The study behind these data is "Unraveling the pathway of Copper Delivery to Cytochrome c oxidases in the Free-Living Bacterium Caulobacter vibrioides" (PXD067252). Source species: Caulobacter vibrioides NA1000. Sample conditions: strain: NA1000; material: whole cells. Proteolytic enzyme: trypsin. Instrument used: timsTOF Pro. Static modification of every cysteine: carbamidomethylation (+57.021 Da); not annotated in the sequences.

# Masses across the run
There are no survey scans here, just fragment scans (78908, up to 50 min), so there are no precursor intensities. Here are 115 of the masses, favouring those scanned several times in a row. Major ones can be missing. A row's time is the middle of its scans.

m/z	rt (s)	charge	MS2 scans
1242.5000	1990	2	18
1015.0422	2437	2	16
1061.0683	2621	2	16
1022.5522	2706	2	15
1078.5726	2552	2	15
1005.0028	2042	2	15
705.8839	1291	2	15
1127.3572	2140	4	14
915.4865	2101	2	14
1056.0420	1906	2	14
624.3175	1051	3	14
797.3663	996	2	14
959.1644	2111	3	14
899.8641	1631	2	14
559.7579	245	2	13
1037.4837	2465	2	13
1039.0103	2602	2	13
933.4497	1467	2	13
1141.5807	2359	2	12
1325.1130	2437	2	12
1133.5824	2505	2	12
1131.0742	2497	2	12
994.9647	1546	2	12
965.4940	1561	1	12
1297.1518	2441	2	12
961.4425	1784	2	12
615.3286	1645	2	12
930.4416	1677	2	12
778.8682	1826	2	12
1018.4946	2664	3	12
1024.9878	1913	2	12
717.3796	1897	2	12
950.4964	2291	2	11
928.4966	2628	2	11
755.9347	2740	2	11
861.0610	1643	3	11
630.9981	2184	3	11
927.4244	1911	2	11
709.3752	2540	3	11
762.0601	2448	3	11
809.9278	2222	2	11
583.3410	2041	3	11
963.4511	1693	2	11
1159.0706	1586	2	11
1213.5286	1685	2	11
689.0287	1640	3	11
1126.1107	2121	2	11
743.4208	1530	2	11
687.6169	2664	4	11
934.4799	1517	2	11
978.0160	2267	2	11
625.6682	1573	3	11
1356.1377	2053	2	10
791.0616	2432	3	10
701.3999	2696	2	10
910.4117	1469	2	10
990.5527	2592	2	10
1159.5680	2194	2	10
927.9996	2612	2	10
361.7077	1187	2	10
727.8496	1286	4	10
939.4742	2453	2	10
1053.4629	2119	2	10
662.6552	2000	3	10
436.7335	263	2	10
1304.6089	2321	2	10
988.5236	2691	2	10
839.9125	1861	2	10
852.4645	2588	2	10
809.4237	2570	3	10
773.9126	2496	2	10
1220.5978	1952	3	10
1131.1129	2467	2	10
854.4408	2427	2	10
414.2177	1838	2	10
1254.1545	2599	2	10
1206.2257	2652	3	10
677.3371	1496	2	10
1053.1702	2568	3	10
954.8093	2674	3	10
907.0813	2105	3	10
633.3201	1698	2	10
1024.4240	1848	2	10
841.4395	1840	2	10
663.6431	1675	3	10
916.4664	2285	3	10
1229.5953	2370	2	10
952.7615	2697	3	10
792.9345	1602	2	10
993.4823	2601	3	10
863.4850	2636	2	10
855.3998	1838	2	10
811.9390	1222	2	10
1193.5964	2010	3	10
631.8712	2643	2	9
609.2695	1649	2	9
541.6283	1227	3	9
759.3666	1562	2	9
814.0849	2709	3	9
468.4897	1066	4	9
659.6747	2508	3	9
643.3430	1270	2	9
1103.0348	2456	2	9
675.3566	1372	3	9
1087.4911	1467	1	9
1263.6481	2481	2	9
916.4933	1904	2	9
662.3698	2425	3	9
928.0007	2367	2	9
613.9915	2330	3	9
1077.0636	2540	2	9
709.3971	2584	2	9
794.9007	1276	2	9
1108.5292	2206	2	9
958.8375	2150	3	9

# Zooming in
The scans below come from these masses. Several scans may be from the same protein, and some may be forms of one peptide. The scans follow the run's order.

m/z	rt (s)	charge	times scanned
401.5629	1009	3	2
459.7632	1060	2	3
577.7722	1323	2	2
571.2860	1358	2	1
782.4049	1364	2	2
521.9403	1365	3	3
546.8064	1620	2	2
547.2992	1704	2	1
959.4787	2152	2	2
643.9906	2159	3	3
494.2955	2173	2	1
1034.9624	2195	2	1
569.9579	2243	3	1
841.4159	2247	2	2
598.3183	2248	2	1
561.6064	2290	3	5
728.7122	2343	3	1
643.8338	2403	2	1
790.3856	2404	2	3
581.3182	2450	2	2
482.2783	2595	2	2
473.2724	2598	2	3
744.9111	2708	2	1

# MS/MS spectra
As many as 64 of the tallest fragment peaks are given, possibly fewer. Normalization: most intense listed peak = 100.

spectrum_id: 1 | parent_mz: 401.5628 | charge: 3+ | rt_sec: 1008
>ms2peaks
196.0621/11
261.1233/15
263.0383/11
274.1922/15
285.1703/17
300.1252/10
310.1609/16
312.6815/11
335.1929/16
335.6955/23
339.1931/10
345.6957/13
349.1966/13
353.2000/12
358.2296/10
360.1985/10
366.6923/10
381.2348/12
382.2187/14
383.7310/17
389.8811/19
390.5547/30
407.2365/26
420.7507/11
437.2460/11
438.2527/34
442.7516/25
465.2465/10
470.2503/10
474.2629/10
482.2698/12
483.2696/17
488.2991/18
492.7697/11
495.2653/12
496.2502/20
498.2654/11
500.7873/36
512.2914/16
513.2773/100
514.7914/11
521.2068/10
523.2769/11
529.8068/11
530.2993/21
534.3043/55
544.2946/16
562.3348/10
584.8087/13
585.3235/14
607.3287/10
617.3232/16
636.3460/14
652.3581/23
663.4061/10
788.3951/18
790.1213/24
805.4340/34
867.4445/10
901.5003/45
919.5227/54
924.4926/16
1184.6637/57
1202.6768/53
Assignments: y2 = 274.1922, y3 = 437.2460, y4 = 534.3043, y6 = 805.4340, b2 = 285.1703, b4 = 513.2773, b5^2+ = 335.1929, b7^2+ = 465.2465, b8^2+ = 514.7914, y6-17 = 788.3951, y7-17 = 901.5003, b4-18 = 495.2653, b4-17 = 496.2502, b5-17 = 652.3581, p = 1202.6768, internal LDRP = 482.2698
Best match: QRLDRPYVR
Estimated probability: 99%
Alternative assignments: none close
From: NADH-quinone oxidoreductase (nuoG, A0A0H3C8S6)

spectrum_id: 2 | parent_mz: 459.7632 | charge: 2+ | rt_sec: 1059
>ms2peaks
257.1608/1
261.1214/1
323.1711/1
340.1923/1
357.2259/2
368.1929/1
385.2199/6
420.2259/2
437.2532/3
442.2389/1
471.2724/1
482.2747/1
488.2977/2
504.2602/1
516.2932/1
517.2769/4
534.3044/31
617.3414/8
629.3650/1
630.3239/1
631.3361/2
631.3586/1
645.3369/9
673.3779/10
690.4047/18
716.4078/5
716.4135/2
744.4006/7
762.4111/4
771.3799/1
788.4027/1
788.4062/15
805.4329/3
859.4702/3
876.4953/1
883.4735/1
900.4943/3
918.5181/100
Compared with scan 1, the neutral mass is about 284.15 Da lighter. Recurring here: scan 1's y3, y4 and y6. Shifted by that mass, divided by the ion's charge: that scan's b7^2+ to 323.1711 (b5^2+ here).
Assignments: y3 = 437.2532, y4 = 534.3044, y5 = 690.4047, y6 = 805.4329, b3 = 385.2199, b4 = 482.2747, b5 = 645.3369, b5^2+ = 323.1711, b6 = 744.4006, y2-17 = 257.1608, y3-17 = 420.2259, y4-18 = 516.2932, y4-17 = 517.2769, y5-17 = 673.3779, y6-17 = 788.4062, b3-17 = 368.1929, a3 = 357.2259, a5 = 617.3414, a6 = 716.4078, p = 918.5181, internal PY = 261.1214
Best match: LDRPYVR
Estimated probability: 99%
Alternative assignments: none close
From: NADH-quinone oxidoreductase (nuoG, A0A0H3C8S6)

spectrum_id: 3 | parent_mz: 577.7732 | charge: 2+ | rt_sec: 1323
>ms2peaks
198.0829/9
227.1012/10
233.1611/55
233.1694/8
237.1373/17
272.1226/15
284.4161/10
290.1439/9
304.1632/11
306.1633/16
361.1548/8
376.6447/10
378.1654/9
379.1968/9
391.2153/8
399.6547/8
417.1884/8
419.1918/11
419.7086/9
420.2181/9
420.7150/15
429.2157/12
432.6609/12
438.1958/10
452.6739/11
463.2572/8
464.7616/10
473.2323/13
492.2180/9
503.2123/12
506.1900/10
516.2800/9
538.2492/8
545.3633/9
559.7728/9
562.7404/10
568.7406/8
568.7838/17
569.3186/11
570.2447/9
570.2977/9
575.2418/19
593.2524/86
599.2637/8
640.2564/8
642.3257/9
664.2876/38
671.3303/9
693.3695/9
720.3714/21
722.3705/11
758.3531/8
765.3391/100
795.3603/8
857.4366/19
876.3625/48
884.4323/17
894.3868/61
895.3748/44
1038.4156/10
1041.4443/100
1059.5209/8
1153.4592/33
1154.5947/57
Assignments: y2 = 304.1632, y3 = 419.1918, y5 = 593.2524, y6 = 664.2876, y7 = 765.3391, y8 = 894.3868, y9 = 1041.4443, y5-18 = 575.2418, y8-18 = 876.3625, b4-18 = 473.2323, a2 = 233.1611, internal FET = 378.1654
Best match: LFETASSDER
Estimated probability: 99%
Alternative assignments: none close
From: Glycerophosphotransferase-related protein (CCNA_01225, A0A0H3C7F6)

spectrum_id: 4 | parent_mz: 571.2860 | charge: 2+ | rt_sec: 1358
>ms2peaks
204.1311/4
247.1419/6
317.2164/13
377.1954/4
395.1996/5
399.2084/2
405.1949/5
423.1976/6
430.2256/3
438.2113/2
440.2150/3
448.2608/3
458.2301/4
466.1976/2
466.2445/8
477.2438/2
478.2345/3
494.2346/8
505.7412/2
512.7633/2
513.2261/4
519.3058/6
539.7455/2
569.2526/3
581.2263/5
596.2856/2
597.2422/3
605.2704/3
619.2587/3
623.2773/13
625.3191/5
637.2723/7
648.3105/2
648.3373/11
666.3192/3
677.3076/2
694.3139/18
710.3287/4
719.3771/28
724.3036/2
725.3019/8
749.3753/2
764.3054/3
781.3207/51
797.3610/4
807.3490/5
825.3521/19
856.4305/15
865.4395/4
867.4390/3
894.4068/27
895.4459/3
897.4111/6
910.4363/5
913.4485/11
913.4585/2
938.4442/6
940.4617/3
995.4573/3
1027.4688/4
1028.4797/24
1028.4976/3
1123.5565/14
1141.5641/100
Assignments: y2 = 204.1311, y3 = 317.2164, y4 = 448.2608, y6 = 648.3373, y7 = 719.3771, y8 = 856.4305, y9 = 913.4585, y10 = 1028.4797, b4 = 423.1976, b5 = 494.2346, b6 = 623.2773, b7 = 694.3139, b8 = 825.3521, b9 = 938.4442, b10 = 995.4573, y9-18 = 895.4459, y10-18^2+ = 505.7412, b6-18 = 605.2704, b8-18 = 807.3490, a4 = 395.1996, a7 = 666.3192, a8 = 797.3610, p = 1141.5641
Best match: LDGHAEAMLGK
Estimated probability: 99%
Alternative assignments: none close
From: MerR-family transcriptional regulator (CCNA_00079, A0A0H3C4F7)

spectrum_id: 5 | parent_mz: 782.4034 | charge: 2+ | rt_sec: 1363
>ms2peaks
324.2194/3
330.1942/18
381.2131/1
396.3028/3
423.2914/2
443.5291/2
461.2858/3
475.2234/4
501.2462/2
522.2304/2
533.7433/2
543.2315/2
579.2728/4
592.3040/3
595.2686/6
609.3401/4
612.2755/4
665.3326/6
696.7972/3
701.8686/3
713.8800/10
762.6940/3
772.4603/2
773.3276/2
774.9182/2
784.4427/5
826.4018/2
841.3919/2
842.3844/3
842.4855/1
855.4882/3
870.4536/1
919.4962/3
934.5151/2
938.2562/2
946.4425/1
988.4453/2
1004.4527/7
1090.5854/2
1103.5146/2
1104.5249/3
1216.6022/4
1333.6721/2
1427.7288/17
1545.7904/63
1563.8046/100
Assignments: y5 = 475.2234, y6 = 612.2755, y8 = 841.3919, y9 = 1004.4527, y10 = 1103.5146, y11 = 1216.6022, y13^2+ = 713.8800, b4 = 461.2858, y6-17 = 595.2686, b3-18 = 330.1942, b8-18 = 934.5151, p = 1563.8046
Best match: HPLLVYTQHGAGDR
Estimated probability: 99%
Alternative assignments: none close
From: Glycerophosphotransferase-related protein (CCNA_01225, A0A0H3C7F6)

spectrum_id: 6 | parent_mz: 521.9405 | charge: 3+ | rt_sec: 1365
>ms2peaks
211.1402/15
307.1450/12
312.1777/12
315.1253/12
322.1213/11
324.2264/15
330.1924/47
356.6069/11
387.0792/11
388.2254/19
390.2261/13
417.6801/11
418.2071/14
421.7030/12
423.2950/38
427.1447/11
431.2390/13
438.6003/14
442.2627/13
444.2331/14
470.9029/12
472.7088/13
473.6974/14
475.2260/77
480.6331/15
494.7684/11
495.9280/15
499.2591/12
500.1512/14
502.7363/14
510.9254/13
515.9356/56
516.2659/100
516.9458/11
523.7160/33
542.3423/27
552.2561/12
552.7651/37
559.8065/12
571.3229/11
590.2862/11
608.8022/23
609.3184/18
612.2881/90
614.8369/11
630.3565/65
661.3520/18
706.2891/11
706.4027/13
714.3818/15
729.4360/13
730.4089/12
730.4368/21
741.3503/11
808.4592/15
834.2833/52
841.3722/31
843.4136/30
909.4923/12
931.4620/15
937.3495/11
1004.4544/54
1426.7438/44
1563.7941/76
Same neutral mass as scan 5, in a different charge state and at about the same time. Recurring here: scan 5's y5, y6 and y9.
Assignments: y4 = 418.2071, y5 = 475.2260, y6 = 612.2881, y9 = 1004.4544, y9^2+ = 502.7363, y10^2+ = 552.2561, y11^2+ = 608.8022, y13 = 1426.7438, b11^2+ = 609.3184, b3-18 = 330.1924, b5-18 = 542.3423, p-18^3+ = 515.9356, p-17^3+ = 516.2659, p = 1563.7941, internal PLL = 324.2264, internal PLLV = 423.2950
Best match: HPLLVYTQHGAGDR
Estimated probability: 99%
Alternative assignments: none close
From: Glycerophosphotransferase-related protein (CCNA_01225, A0A0H3C7F6)

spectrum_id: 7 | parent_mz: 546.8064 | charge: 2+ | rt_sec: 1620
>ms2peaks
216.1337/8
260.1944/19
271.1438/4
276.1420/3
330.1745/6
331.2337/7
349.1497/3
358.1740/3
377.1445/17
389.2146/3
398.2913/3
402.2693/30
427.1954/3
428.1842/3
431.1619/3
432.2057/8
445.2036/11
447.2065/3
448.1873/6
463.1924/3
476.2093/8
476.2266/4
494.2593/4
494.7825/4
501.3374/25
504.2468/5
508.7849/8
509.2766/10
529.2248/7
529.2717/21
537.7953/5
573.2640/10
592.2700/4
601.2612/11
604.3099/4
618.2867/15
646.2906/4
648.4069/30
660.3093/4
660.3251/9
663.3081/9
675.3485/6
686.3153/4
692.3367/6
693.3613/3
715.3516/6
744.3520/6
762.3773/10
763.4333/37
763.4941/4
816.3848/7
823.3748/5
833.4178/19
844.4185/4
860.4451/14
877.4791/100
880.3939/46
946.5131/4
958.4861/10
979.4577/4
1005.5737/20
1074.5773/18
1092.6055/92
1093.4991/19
Assignments: y2 = 260.1944, y3 = 331.2337, y4 = 402.2693, y5 = 501.3374, y6 = 648.4069, y7 = 763.4333, y8 = 877.4791, y9 = 1005.5737, b2 = 216.1337, b3 = 330.1745, b4 = 445.2036, b5 = 592.2700, b7 = 762.3773, b8 = 833.4178, b9 = 946.5131, y8-17 = 860.4451, y9-17^2+ = 494.7825, b4-18 = 427.1954, b4-17 = 428.1842, b8-17 = 816.3848, p-18^2+ = 537.7953, p = 1092.6055, internal KND = 358.1740, internal NDF = 377.1445, internal FVAA = 389.2146
Best match: SKNDFVAALK
Estimated probability: 99%
Alternative assignments: none close
From: NADH-quinone oxidoreductase (nuoG, A0A0H3C8S6)

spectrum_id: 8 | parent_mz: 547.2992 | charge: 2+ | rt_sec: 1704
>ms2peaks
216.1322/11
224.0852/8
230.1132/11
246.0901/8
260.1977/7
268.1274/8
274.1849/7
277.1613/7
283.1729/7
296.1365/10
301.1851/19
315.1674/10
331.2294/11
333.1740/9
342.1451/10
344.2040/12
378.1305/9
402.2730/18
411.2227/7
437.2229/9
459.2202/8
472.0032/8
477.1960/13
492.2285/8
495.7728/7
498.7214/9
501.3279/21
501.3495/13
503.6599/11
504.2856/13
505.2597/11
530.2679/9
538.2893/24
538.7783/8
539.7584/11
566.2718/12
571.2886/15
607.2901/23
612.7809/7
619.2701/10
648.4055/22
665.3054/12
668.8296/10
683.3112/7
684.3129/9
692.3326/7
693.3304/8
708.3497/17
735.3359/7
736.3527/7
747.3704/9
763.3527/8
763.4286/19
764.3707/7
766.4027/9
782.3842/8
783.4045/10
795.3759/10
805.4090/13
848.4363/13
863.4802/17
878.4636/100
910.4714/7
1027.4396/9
Relative to scan 7, this peptide measures about 0.99 Da heavier. Recurring here: that scan's b2, y2, y3, y4, y6 and y7. Moved by the same mass: scan 7's b7 to 763.3527, y8 to 878.4636.
Assignments: y2 = 260.1977, y3 = 331.2294, y4 = 402.2730, y6 = 648.4055, y7 = 763.4286, y8 = 878.4636, b2 = 216.1322, b6 = 692.3326, b7 = 763.3527, p-18^2+ = 538.2893, p-17^2+ = 538.7783, internal N[+0.9840]DF = 378.1305, internal N[+0.9840]DFV = 477.1960
Best match: SKN[+0.9840]DFVAALK
Estimated probability: 99%
Alternative assignments: none close
From: NADH-quinone oxidoreductase (nuoG, A0A0H3C8S6)

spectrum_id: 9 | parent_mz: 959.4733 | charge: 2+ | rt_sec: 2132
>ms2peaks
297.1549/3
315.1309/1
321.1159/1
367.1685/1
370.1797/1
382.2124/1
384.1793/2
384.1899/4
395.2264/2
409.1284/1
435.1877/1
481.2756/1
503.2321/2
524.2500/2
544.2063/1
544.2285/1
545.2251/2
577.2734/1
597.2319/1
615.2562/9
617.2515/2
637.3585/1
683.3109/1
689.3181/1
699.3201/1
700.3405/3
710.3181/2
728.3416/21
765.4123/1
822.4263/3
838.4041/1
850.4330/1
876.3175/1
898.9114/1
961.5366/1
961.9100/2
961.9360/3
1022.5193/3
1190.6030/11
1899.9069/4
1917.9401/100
Assignments: y3 = 395.2264, y5 = 637.3585, y6 = 765.4123, y7 = 822.4263, y9 = 1022.5193, y11 = 1190.6030, b3 = 297.1549, b4 = 384.1899, b5 = 544.2285, b6 = 615.2562, b7 = 728.3416, y16-17^2+ = 838.4041, b4-17 = 367.1685, b7-18 = 710.3181, a7 = 700.3405, p = 1917.9401, internal EGQ = 315.1309
Best match: PQASCALPAAEGQEIFTK
Estimated probability: 99%
Alternative assignments: none close
From: NADH-quinone oxidoreductase (nuoG, A0A0H3C8S6)

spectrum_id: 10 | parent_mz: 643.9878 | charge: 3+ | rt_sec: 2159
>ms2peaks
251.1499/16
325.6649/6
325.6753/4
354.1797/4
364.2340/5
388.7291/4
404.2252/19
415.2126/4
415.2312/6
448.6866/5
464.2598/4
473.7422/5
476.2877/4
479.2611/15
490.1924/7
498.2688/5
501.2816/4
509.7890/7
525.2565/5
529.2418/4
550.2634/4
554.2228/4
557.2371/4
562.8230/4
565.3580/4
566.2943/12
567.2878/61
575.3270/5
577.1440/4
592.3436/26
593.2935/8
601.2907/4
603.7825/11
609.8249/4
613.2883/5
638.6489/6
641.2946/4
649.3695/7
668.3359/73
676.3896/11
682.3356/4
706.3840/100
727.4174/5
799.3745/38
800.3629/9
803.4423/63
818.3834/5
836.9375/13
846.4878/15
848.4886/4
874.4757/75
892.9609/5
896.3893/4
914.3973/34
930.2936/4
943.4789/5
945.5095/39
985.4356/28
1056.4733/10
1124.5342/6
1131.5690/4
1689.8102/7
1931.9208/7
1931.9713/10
Assignments: y3 = 404.2252, y4 = 567.2878, y5 = 668.3359, y6 = 799.3745, y7 = 914.3973, y8 = 985.4356, y9 = 1056.4733, y12^2+ = 641.2946, b2 = 251.1499, b3 = 364.2340, b4 = 479.2611, b5 = 592.3436, b6 = 649.3695, b7 = 706.3840, b8 = 803.4423, b9 = 874.4757, b10 = 945.5095, b12 = 1131.5690, b12^2+ = 566.2943, b14^2+ = 682.3356, y4-17 = 550.2634, y5-18^2+ = 325.6649, y7-18 = 896.3893, y11-18^2+ = 603.7825, b10-18^2+ = 464.2598, internal PAAADM = 557.2371
Best match: IHIDLGGPAAADMTYTQR
Estimated probability: 99%
Alternative assignments: none close
From: Glycerophosphotransferase-related protein (CCNA_01225, A0A0H3C7F6)

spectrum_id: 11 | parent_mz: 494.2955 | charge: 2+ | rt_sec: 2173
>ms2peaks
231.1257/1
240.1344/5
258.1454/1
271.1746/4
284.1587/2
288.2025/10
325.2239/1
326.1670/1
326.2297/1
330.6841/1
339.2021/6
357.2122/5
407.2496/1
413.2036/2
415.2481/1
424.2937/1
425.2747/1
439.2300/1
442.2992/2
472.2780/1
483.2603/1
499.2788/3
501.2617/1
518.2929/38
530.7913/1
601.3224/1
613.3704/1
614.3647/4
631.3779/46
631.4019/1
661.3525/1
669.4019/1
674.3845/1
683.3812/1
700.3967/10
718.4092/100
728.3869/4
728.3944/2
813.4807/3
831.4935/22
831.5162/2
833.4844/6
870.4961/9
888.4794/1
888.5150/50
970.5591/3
Assignments: y2 = 288.2025, y4 = 518.2929, y5 = 631.3779, y6 = 718.4092, y7 = 831.4935, y8 = 888.5150, b4 = 357.2122, y2-17 = 271.1746, y4-17 = 501.2617, y5-18 = 613.3704, y7-18^2+ = 407.2496, y8-18 = 870.4961, b4-18 = 339.2021, internal GLS-18 = 240.1344, internal GLS = 258.1454
Best match: VGLSLTEIR
Estimated probability: 99%
Alternative assignments: none close
From: MerR-family transcriptional regulator (CCNA_00079, A0A0H3C4F7)

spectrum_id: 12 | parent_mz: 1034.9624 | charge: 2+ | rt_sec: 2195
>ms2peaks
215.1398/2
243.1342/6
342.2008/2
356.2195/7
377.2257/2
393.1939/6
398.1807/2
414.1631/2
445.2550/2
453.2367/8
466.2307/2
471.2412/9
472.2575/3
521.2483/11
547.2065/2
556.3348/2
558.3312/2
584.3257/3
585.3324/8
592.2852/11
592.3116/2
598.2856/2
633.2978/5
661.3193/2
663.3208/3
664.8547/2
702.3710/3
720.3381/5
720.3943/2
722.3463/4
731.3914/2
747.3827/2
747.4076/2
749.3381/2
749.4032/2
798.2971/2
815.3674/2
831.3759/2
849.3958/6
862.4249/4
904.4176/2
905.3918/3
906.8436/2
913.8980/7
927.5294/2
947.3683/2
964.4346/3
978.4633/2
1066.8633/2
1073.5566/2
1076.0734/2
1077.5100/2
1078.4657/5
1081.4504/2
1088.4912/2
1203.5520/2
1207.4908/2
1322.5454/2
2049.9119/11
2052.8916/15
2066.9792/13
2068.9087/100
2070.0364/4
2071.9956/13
Assignments: y3 = 393.1939, y4 = 521.2483, y5 = 592.2852, y6 = 663.3208, y7 = 720.3381, y8 = 849.3958, y10 = 1078.4657, y11 = 1207.4908, y12 = 1322.5454, y16^2+ = 913.8980, b2 = 243.1342, b3 = 356.2195, b4 = 471.2412, b5 = 584.3257, b6 = 747.3827, b7 = 862.4249, y8-18 = 831.3759, y16-17^2+ = 905.3918, b4-18 = 453.2367, b9-17 = 1088.4912, a2 = 215.1398, a5 = 556.3348, p = 2068.9087, internal LLD = 342.2008
Best match: ELLDLYDENDEGAAQM[+15.9949]AR
Estimated probability: 99%
Alternative assignments: none close
From: MerR-family transcriptional regulator (CCNA_00079, A0A0H3C4F7)

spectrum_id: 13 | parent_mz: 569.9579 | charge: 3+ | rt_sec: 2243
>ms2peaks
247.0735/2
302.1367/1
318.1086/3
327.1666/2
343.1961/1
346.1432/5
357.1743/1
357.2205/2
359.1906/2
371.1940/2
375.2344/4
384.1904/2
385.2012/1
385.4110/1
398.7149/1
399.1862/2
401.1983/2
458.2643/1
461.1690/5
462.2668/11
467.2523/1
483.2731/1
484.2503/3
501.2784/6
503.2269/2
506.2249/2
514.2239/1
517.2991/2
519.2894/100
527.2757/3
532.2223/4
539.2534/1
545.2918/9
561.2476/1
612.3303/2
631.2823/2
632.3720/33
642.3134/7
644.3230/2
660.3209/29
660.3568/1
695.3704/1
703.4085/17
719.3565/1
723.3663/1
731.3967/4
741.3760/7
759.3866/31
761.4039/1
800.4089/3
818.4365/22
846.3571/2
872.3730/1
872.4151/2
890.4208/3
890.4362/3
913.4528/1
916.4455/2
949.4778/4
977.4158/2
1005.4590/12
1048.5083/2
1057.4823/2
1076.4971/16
Assignments: y3 = 375.2344, y4 = 462.2668, y5 = 519.2894, y6 = 632.3720, y7 = 703.4085, y8 = 818.4365, y9 = 949.4778, b3 = 359.1906, b5 = 545.2918, b6 = 660.3209, b7 = 759.3866, b8 = 890.4362, b9 = 1005.4590, b9^2+ = 503.2269, b10 = 1076.4971, y3-18 = 357.2205, y5-18 = 501.2784, b5-18 = 527.2757, b6-18 = 642.3134, b7-18 = 741.3760, b7-18^2+ = 371.1940, b8-18 = 872.4151, a5 = 517.2991, a7 = 731.3967, internal MD = 247.0735, internal SVD = 302.1367, internal DVM = 346.1432, internal DALG = 357.1743, internal DVMD = 461.1690
Best match: KTESVDVMDALGSSIR
Estimated probability: 99%
Alternative assignments: none close
From: NADH-quinone oxidoreductase (nuoG, A0A0H3C8S6)

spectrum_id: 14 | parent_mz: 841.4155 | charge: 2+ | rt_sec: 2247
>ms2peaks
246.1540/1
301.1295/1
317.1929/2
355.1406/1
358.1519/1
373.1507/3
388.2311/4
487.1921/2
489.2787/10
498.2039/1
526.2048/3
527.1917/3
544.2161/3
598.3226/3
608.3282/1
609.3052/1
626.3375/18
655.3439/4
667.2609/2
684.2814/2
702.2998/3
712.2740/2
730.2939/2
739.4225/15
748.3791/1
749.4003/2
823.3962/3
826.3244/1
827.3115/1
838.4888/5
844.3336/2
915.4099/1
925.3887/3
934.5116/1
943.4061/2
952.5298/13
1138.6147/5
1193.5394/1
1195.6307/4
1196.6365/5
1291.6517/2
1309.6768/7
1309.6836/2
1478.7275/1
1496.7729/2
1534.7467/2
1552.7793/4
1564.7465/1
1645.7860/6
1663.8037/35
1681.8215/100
Assignments: y2 = 246.1540, y3 = 317.1929, y4 = 388.2311, y5 = 489.2787, y6 = 626.3375, y7 = 739.4225, y8 = 838.4888, y9 = 952.5298, y10 = 1138.6147, y11 = 1195.6307, y11^2+ = 598.3226, y12 = 1309.6768, y12^2+ = 655.3439, y13^2+ = 748.3791, y14 = 1552.7793, b3 = 373.1507, b4 = 487.1921, b5 = 544.2161, b6 = 730.2939, b7 = 844.3336, b8 = 943.4061, b10 = 1193.5394, y6-18 = 608.3282, y6-17 = 609.3052, y9-18 = 934.5116, y12-18 = 1291.6517, y13-17 = 1478.7275, b3-18 = 355.1406, b5-18 = 526.2048, b5-17 = 527.1917, b7-18 = 826.3244, b7-17 = 827.3115, b8-18 = 925.3887, a6 = 702.2998, a8 = 915.4099, p = 1681.8215, internal WN = 301.1295, internal GWN = 358.1519, y11 13C = 1196.6365
Best match: EGWNGWNVLHTAAAR
Estimated probability: 99%
Alternative assignments: none close
From: NADH-quinone oxidoreductase (nuoG, A0A0H3C8S6)

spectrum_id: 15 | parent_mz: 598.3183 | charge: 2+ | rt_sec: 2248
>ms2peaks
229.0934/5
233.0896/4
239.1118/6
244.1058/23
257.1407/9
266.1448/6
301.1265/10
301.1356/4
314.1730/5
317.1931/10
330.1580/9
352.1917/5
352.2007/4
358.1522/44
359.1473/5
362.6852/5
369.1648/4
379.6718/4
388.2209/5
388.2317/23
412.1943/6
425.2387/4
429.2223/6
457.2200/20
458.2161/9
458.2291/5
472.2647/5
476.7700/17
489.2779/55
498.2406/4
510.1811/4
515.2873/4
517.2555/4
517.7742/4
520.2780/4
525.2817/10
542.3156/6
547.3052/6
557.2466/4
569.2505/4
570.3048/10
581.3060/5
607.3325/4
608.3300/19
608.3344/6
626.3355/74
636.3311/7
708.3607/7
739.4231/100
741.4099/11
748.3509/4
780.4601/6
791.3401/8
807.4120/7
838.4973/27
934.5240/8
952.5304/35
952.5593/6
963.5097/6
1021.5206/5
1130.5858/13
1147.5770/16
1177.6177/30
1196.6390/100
Relative to scan 14, this peptide measures about 486.19 Da lighter. Recurring here: scan 14's y3, y4, y5, y6, y7, y8 and y9. Shifted by that mass: scan 14's b6 to 244.1058 (b2 here), b8 to 457.2200 (b4 here).
Assignments: y3 = 317.1931, y4 = 388.2317, y5 = 489.2779, y6 = 626.3355, y7 = 739.4231, y8 = 838.4973, y9 = 952.5304, y9^2+ = 476.7700, b2 = 244.1058, b3 = 358.1522, b4 = 457.2200, b5 = 570.3048, b10 = 1021.5206, y6-18 = 608.3300, y9-18 = 934.5240, a3 = 330.1580, a4 = 429.2223, internal HT = 239.1118, internal LHT = 352.2007
Best match: GWNVLHTAAAR
Estimated probability: 99%
Alternative assignments: none close
From: NADH-quinone oxidoreductase (nuoG, A0A0H3C8S6)

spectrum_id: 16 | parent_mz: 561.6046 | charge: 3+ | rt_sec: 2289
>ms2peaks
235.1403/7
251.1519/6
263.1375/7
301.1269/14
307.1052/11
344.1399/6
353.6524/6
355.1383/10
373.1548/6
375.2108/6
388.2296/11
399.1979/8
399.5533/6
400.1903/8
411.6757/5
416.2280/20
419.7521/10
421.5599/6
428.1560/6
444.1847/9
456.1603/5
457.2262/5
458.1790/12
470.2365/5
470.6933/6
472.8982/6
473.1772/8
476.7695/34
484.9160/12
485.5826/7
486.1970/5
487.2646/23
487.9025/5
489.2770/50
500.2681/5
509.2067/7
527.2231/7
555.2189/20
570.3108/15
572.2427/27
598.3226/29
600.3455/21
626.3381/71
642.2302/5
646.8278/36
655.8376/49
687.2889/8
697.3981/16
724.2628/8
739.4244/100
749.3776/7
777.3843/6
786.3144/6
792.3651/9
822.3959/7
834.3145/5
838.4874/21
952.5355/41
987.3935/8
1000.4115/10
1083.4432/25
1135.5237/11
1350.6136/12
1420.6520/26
Compared with scan 14, this peptide measures about 0.98 Da heavier. The peaks in common include scan 14's b3, y4, y5, y6, y7, y8, y9 and y11^2+. Moved by the same mass, divided by the ion's charge: scan 14's y12^2+ to 655.8376.
Assignments: y4 = 388.2296, y5 = 489.2770, y6 = 626.3381, y7 = 739.4244, y8 = 838.4874, y8^2+ = 419.7521, y9 = 952.5355, y9^2+ = 476.7695, y11^2+ = 598.3226, y12^2+ = 655.8376, y14^2+ = 777.3843, b3 = 373.1548, y12-18^2+ = 646.8278, b3-18 = 355.1383, b13-17 = 1420.6520, internal LH = 251.1519, internal N[+0.9840]GWN = 473.1772
Best match: EGWN[+0.9840]GWNVLHTAAAR
Estimated probability: 99%
Alternative assignments: none close
From: NADH-quinone oxidoreductase (nuoG, A0A0H3C8S6)

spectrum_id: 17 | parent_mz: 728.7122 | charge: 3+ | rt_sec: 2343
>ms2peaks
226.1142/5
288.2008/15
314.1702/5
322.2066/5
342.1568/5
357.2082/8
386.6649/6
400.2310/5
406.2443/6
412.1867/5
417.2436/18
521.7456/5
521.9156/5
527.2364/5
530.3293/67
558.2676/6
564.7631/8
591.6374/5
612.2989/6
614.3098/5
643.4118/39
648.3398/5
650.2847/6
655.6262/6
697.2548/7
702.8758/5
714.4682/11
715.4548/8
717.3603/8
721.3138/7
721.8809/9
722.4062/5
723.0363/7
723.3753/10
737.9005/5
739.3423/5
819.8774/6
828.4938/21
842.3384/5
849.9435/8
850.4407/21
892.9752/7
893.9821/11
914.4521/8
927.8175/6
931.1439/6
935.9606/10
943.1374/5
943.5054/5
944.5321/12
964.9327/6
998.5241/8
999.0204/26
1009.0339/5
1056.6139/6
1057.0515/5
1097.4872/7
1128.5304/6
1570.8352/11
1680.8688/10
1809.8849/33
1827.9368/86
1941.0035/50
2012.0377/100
Assignments: y2 = 288.2008, y3 = 417.2436, y4 = 530.3293, y5 = 643.4118, y5^2+ = 322.2066, y7 = 828.4938, y8 = 943.5054, y9 = 1056.6139, y12^2+ = 721.8809, y13 = 1570.8352, y14^2+ = 849.9435, y15 = 1827.9368, y15^2+ = 914.4521, y16 = 1941.0035, y17 = 2012.0377, y18^2+ = 1057.0515, b4 = 357.2082, b6 = 614.3098, b10 = 1128.5304, b10^2+ = 564.7631, y7-17^2+ = 406.2443, y14-18 = 1680.8688, y15-18 = 1809.8849, b3-18 = 226.1142, b11-18^2+ = 612.2989, p-17^3+ = 723.0363, internal ALE = 314.1702, p-17^3+ 13C = 723.3753
Best match: ATALEQQRDDIDNALIELR
Estimated probability: 99%
Alternative assignments: none close
From: MerR-family transcriptional regulator (CCNA_00079, A0A0H3C4F7)

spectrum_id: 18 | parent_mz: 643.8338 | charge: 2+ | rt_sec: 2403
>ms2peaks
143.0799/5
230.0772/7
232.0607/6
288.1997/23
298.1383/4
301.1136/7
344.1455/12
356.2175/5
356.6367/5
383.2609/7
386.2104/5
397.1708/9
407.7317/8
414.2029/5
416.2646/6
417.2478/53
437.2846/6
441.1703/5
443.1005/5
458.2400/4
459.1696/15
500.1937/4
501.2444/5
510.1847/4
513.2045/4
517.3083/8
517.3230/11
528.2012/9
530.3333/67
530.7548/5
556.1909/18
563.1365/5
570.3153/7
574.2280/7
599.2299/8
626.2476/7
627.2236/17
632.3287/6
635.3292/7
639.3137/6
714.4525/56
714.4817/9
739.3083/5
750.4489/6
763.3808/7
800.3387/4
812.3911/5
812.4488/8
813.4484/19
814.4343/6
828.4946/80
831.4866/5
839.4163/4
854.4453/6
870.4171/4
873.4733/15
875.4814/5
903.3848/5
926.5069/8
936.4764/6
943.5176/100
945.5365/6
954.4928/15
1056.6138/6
Against scan 17, the neutral mass is about 897.46 Da lighter. Recurring here: scan 17's y2, y3, y4, y7, y8 and y9.
Assignments: y2 = 288.1997, y3 = 417.2478, y4 = 530.3333, y6 = 714.4525, y7 = 828.4946, y8 = 943.5176, y9 = 1056.6138, b3 = 344.1455, b4 = 459.1696, b8 = 870.4171, y8-17 = 926.5069, b4-18 = 441.1703, b5-17 = 556.1909, b6-18 = 626.2476, b6-17 = 627.2236, p-17^2+ = 635.3292, internal DN = 230.0772, internal DNA = 301.1136, internal LIE = 356.2175
Best match: DDIDNALIELR
Estimated probability: 99%
Alternative assignments: none close
From: MerR-family transcriptional regulator (CCNA_00079, A0A0H3C4F7)

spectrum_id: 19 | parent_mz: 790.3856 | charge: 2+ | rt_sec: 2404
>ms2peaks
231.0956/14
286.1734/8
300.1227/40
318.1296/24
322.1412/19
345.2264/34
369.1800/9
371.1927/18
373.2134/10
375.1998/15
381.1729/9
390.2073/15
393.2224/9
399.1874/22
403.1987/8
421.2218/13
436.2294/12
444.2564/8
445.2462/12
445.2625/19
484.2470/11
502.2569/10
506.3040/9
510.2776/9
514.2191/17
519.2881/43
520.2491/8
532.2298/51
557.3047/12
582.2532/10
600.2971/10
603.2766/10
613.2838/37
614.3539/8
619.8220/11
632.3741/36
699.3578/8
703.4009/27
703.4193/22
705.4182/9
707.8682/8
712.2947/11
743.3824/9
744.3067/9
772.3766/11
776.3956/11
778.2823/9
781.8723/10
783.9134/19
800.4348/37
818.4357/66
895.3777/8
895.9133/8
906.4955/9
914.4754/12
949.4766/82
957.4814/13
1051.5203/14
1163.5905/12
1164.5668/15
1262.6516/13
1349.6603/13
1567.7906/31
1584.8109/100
Relative to scan 13, the neutral mass is about 128.10 Da lighter. Shared peaks include that scan's y5, y6, y7, y8 and y9. Shifted by that mass: scan 13's b3 to 231.0956 (b2 here), b6 to 532.2298 (b5 here).
Assignments: y5 = 519.2881, y6 = 632.3741, y7 = 703.4009, y8 = 818.4357, y9 = 949.4766, y11 = 1163.5905, y12 = 1262.6516, y13 = 1349.6603, b2 = 231.0956, b3 = 318.1296, b5 = 532.2298, y4-18 = 444.2564, y4-17 = 445.2462, y5-17 = 502.2569, y6-18 = 614.3539, y8-18 = 800.4348, b3-18 = 300.1227, b4-18 = 399.1874, b5-18 = 514.2191, b6-18 = 613.2838, p-17^2+ = 781.8723
Best match: TESVDVMDALGSSIR
Estimated probability: 99%
Alternative assignments: none close
From: NADH-quinone oxidoreductase (nuoG, A0A0H3C8S6)
Probably co-isolated: WTVENGVVASYIHNATAPDLGR (3+), giving y3 = 345.2264, y5 = 557.3047, y10 = 1051.5203, y15 = 1584.8109

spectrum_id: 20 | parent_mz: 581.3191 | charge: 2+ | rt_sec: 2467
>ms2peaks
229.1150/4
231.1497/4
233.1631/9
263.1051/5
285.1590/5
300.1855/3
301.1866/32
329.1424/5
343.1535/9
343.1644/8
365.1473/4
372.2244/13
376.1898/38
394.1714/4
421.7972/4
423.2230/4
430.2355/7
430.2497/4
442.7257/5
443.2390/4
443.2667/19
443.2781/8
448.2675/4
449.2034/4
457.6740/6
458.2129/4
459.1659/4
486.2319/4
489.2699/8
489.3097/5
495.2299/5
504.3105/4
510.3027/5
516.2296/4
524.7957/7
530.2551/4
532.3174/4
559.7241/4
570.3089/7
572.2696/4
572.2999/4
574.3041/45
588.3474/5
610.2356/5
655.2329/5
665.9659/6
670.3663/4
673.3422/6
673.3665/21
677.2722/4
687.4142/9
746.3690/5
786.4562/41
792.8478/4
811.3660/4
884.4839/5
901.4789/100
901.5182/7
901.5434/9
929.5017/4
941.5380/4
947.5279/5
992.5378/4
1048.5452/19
Assignments: y3 = 301.1866, y4 = 372.2244, y5 = 443.2667, y6 = 574.3041, y7 = 673.3665, y8 = 786.4562, y9 = 901.4789, y10 = 1048.5452, b3 = 376.1898, b4 = 489.2699, b5 = 588.3474, y9-17^2+ = 442.7257, a2 = 233.1631, internal FD = 263.1051
Best match: LFDLVMAAGPK
Estimated probability: 99%
Alternative assignments: none close
From: Glycerophosphotransferase-related protein (CCNA_01225, A0A0H3C7F6)

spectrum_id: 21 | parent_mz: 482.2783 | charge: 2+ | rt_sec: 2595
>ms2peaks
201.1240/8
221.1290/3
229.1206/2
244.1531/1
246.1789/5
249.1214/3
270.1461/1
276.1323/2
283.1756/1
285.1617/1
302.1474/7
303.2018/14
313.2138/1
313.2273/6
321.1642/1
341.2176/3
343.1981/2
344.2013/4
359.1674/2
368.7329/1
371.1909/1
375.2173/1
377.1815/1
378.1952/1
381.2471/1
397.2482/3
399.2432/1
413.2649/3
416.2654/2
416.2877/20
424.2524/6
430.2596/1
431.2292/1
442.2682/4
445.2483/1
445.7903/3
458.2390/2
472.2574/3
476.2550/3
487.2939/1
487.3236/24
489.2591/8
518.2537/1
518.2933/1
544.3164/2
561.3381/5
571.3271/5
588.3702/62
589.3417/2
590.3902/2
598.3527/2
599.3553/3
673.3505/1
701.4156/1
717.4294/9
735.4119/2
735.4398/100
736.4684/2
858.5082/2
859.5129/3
Assignments: y2 = 246.1789, y3 = 303.2018, y4 = 416.2877, y5 = 487.3236, y6 = 588.3702, y7 = 735.4398, b2 = 229.1206, y7-18 = 717.4294, a2 = 201.1240, internal FT-28 = 221.1290, internal FT = 249.1214, internal ALGV = 341.2176, internal TALG = 343.1981
Best match: DLFTALGVK
Estimated probability: 99%
Alternative assignments: none close
From: NADH-quinone oxidoreductase (nuoG, A0A0H3C8S6)

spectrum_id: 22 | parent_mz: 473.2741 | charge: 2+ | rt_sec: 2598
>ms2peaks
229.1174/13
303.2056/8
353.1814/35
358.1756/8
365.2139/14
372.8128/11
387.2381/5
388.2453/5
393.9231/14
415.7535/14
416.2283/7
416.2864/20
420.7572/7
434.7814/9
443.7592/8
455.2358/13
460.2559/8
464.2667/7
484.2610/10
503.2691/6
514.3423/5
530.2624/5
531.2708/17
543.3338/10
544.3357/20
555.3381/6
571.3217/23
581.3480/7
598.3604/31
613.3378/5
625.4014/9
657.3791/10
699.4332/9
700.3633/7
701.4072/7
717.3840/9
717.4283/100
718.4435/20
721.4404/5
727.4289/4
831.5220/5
Against scan 21, this peptide measures about 18.01 Da lighter. Shared peaks include scan 21's b2, y3 and y4. Shifted by that mass: scan 21's y7 to 717.4283.
Assignments: y3 = 303.2056, y4 = 416.2864, y7 = 717.4283, y8^2+ = 415.7535, b2 = 229.1174, b5 = 530.2624, b7 = 700.3633, b3-18 = 358.1756, p-18^2+ = 464.2667
Best match: DLFT[-18.0106]ALGVK
Estimated probability: 85%
Alternative assignments: none close
From: NADH-quinone oxidoreductase (nuoG, A0A0H3C8S6)

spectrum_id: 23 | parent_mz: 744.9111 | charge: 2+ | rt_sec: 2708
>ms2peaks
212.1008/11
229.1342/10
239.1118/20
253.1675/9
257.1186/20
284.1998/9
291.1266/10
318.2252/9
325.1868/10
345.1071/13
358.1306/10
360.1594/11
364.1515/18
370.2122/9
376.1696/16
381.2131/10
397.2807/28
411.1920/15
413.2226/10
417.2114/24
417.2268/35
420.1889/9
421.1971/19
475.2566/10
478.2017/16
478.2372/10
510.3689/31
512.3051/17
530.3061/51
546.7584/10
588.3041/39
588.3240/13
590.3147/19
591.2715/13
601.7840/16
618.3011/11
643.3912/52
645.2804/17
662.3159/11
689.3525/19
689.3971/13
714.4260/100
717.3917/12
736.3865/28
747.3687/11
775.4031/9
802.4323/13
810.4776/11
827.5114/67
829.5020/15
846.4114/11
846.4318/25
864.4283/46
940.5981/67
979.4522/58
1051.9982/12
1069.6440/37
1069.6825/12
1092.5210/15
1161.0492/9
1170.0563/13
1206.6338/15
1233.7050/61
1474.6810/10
Assignments: y3 = 417.2268, y4 = 530.3061, y5 = 643.3912, y6 = 714.4260, y7 = 827.5114, y8 = 940.5981, y9 = 1069.6440, b4 = 420.1889, b6 = 662.3159, b7 = 775.4031, b8 = 846.4318, y7-17 = 810.4776, b3-18 = 239.1118, internal AYE = 364.1515
Best match: ANAYELLALINQR
Estimated probability: 99%
Alternative assignments: none close
From: YbjN domain-containing protein (CCNA_00527, A0A0H3C716)

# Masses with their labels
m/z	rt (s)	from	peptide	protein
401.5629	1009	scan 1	QRLDRPYVR	nuoG
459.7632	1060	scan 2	LDRPYVR	nuoG
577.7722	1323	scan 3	LFETASSDER	Glycerophosphotransferase-related protein (A0A0H3C7F6)
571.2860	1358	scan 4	LDGHAEAMLGK	MerR-family transcriptional regulator (A0A0H3C4F7)
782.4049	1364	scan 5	HPLLVYTQHGAGDR	Glycerophosphotransferase-related protein (A0A0H3C7F6)
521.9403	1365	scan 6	HPLLVYTQHGAGDR	Glycerophosphotransferase-related protein (A0A0H3C7F6)
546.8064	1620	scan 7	SKNDFVAALK	nuoG
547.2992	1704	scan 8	SKN[+0.9840]DFVAALK	nuoG
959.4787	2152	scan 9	PQASCALPAAEGQEIFTK	nuoG
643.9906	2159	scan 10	IHIDLGGPAAADMTYTQR	Glycerophosphotransferase-related protein (A0A0H3C7F6)
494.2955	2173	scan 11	VGLSLTEIR	MerR-family transcriptional regulator (A0A0H3C4F7)
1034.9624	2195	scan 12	ELLDLYDENDEGAAQM[+15.9949]AR	MerR-family transcriptional regulator (A0A0H3C4F7)
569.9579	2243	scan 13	KTESVDVMDALGSSIR	nuoG
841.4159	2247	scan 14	EGWNGWNVLHTAAAR	nuoG
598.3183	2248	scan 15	GWNVLHTAAAR	nuoG
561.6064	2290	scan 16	EGWN[+0.9840]GWNVLHTAAAR	nuoG
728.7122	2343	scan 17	ATALEQQRDDIDNALIELR	MerR-family transcriptional regulator (A0A0H3C4F7)
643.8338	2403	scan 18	DDIDNALIELR	MerR-family transcriptional regulator (A0A0H3C4F7)
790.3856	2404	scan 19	TESVDVMDALGSSIR	nuoG
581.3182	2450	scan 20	LFDLVMAAGPK	Glycerophosphotransferase-related protein (A0A0H3C7F6)
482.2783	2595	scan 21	DLFTALGVK	nuoG
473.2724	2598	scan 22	DLFT[-18.0106]ALGVK	nuoG
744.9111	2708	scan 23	ANAYELLALINQR	YbjN domain-containing protein (A0A0H3C716)

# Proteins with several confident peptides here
- Scans 1, 2, 7, 8, 9, 13, 14, 15, 16, 19, 21 and 22: 9 peptides of NADH-quinone oxidoreductase (nuoG, A0A0H3C8S6). These scans cover residues 59-76, 218-233, 271-279, 326-334, 426-435 and 473-487 of its 686 residues.
- Scans 3, 5, 6, 10 and 20: 4 peptides of Glycerophosphotransferase-related protein (CCNA_01225, A0A0H3C7F6). These scans cover residues 117-130, 140-150, 235-244 and 256-273 of its 375 residues.
- Scans 4, 11, 12, 17 and 18: 5 peptides of MerR-family transcriptional regulator (CCNA_00079, A0A0H3C4F7). These scans cover residues 64-90, 99-117 and 149-159 of its 159 residues.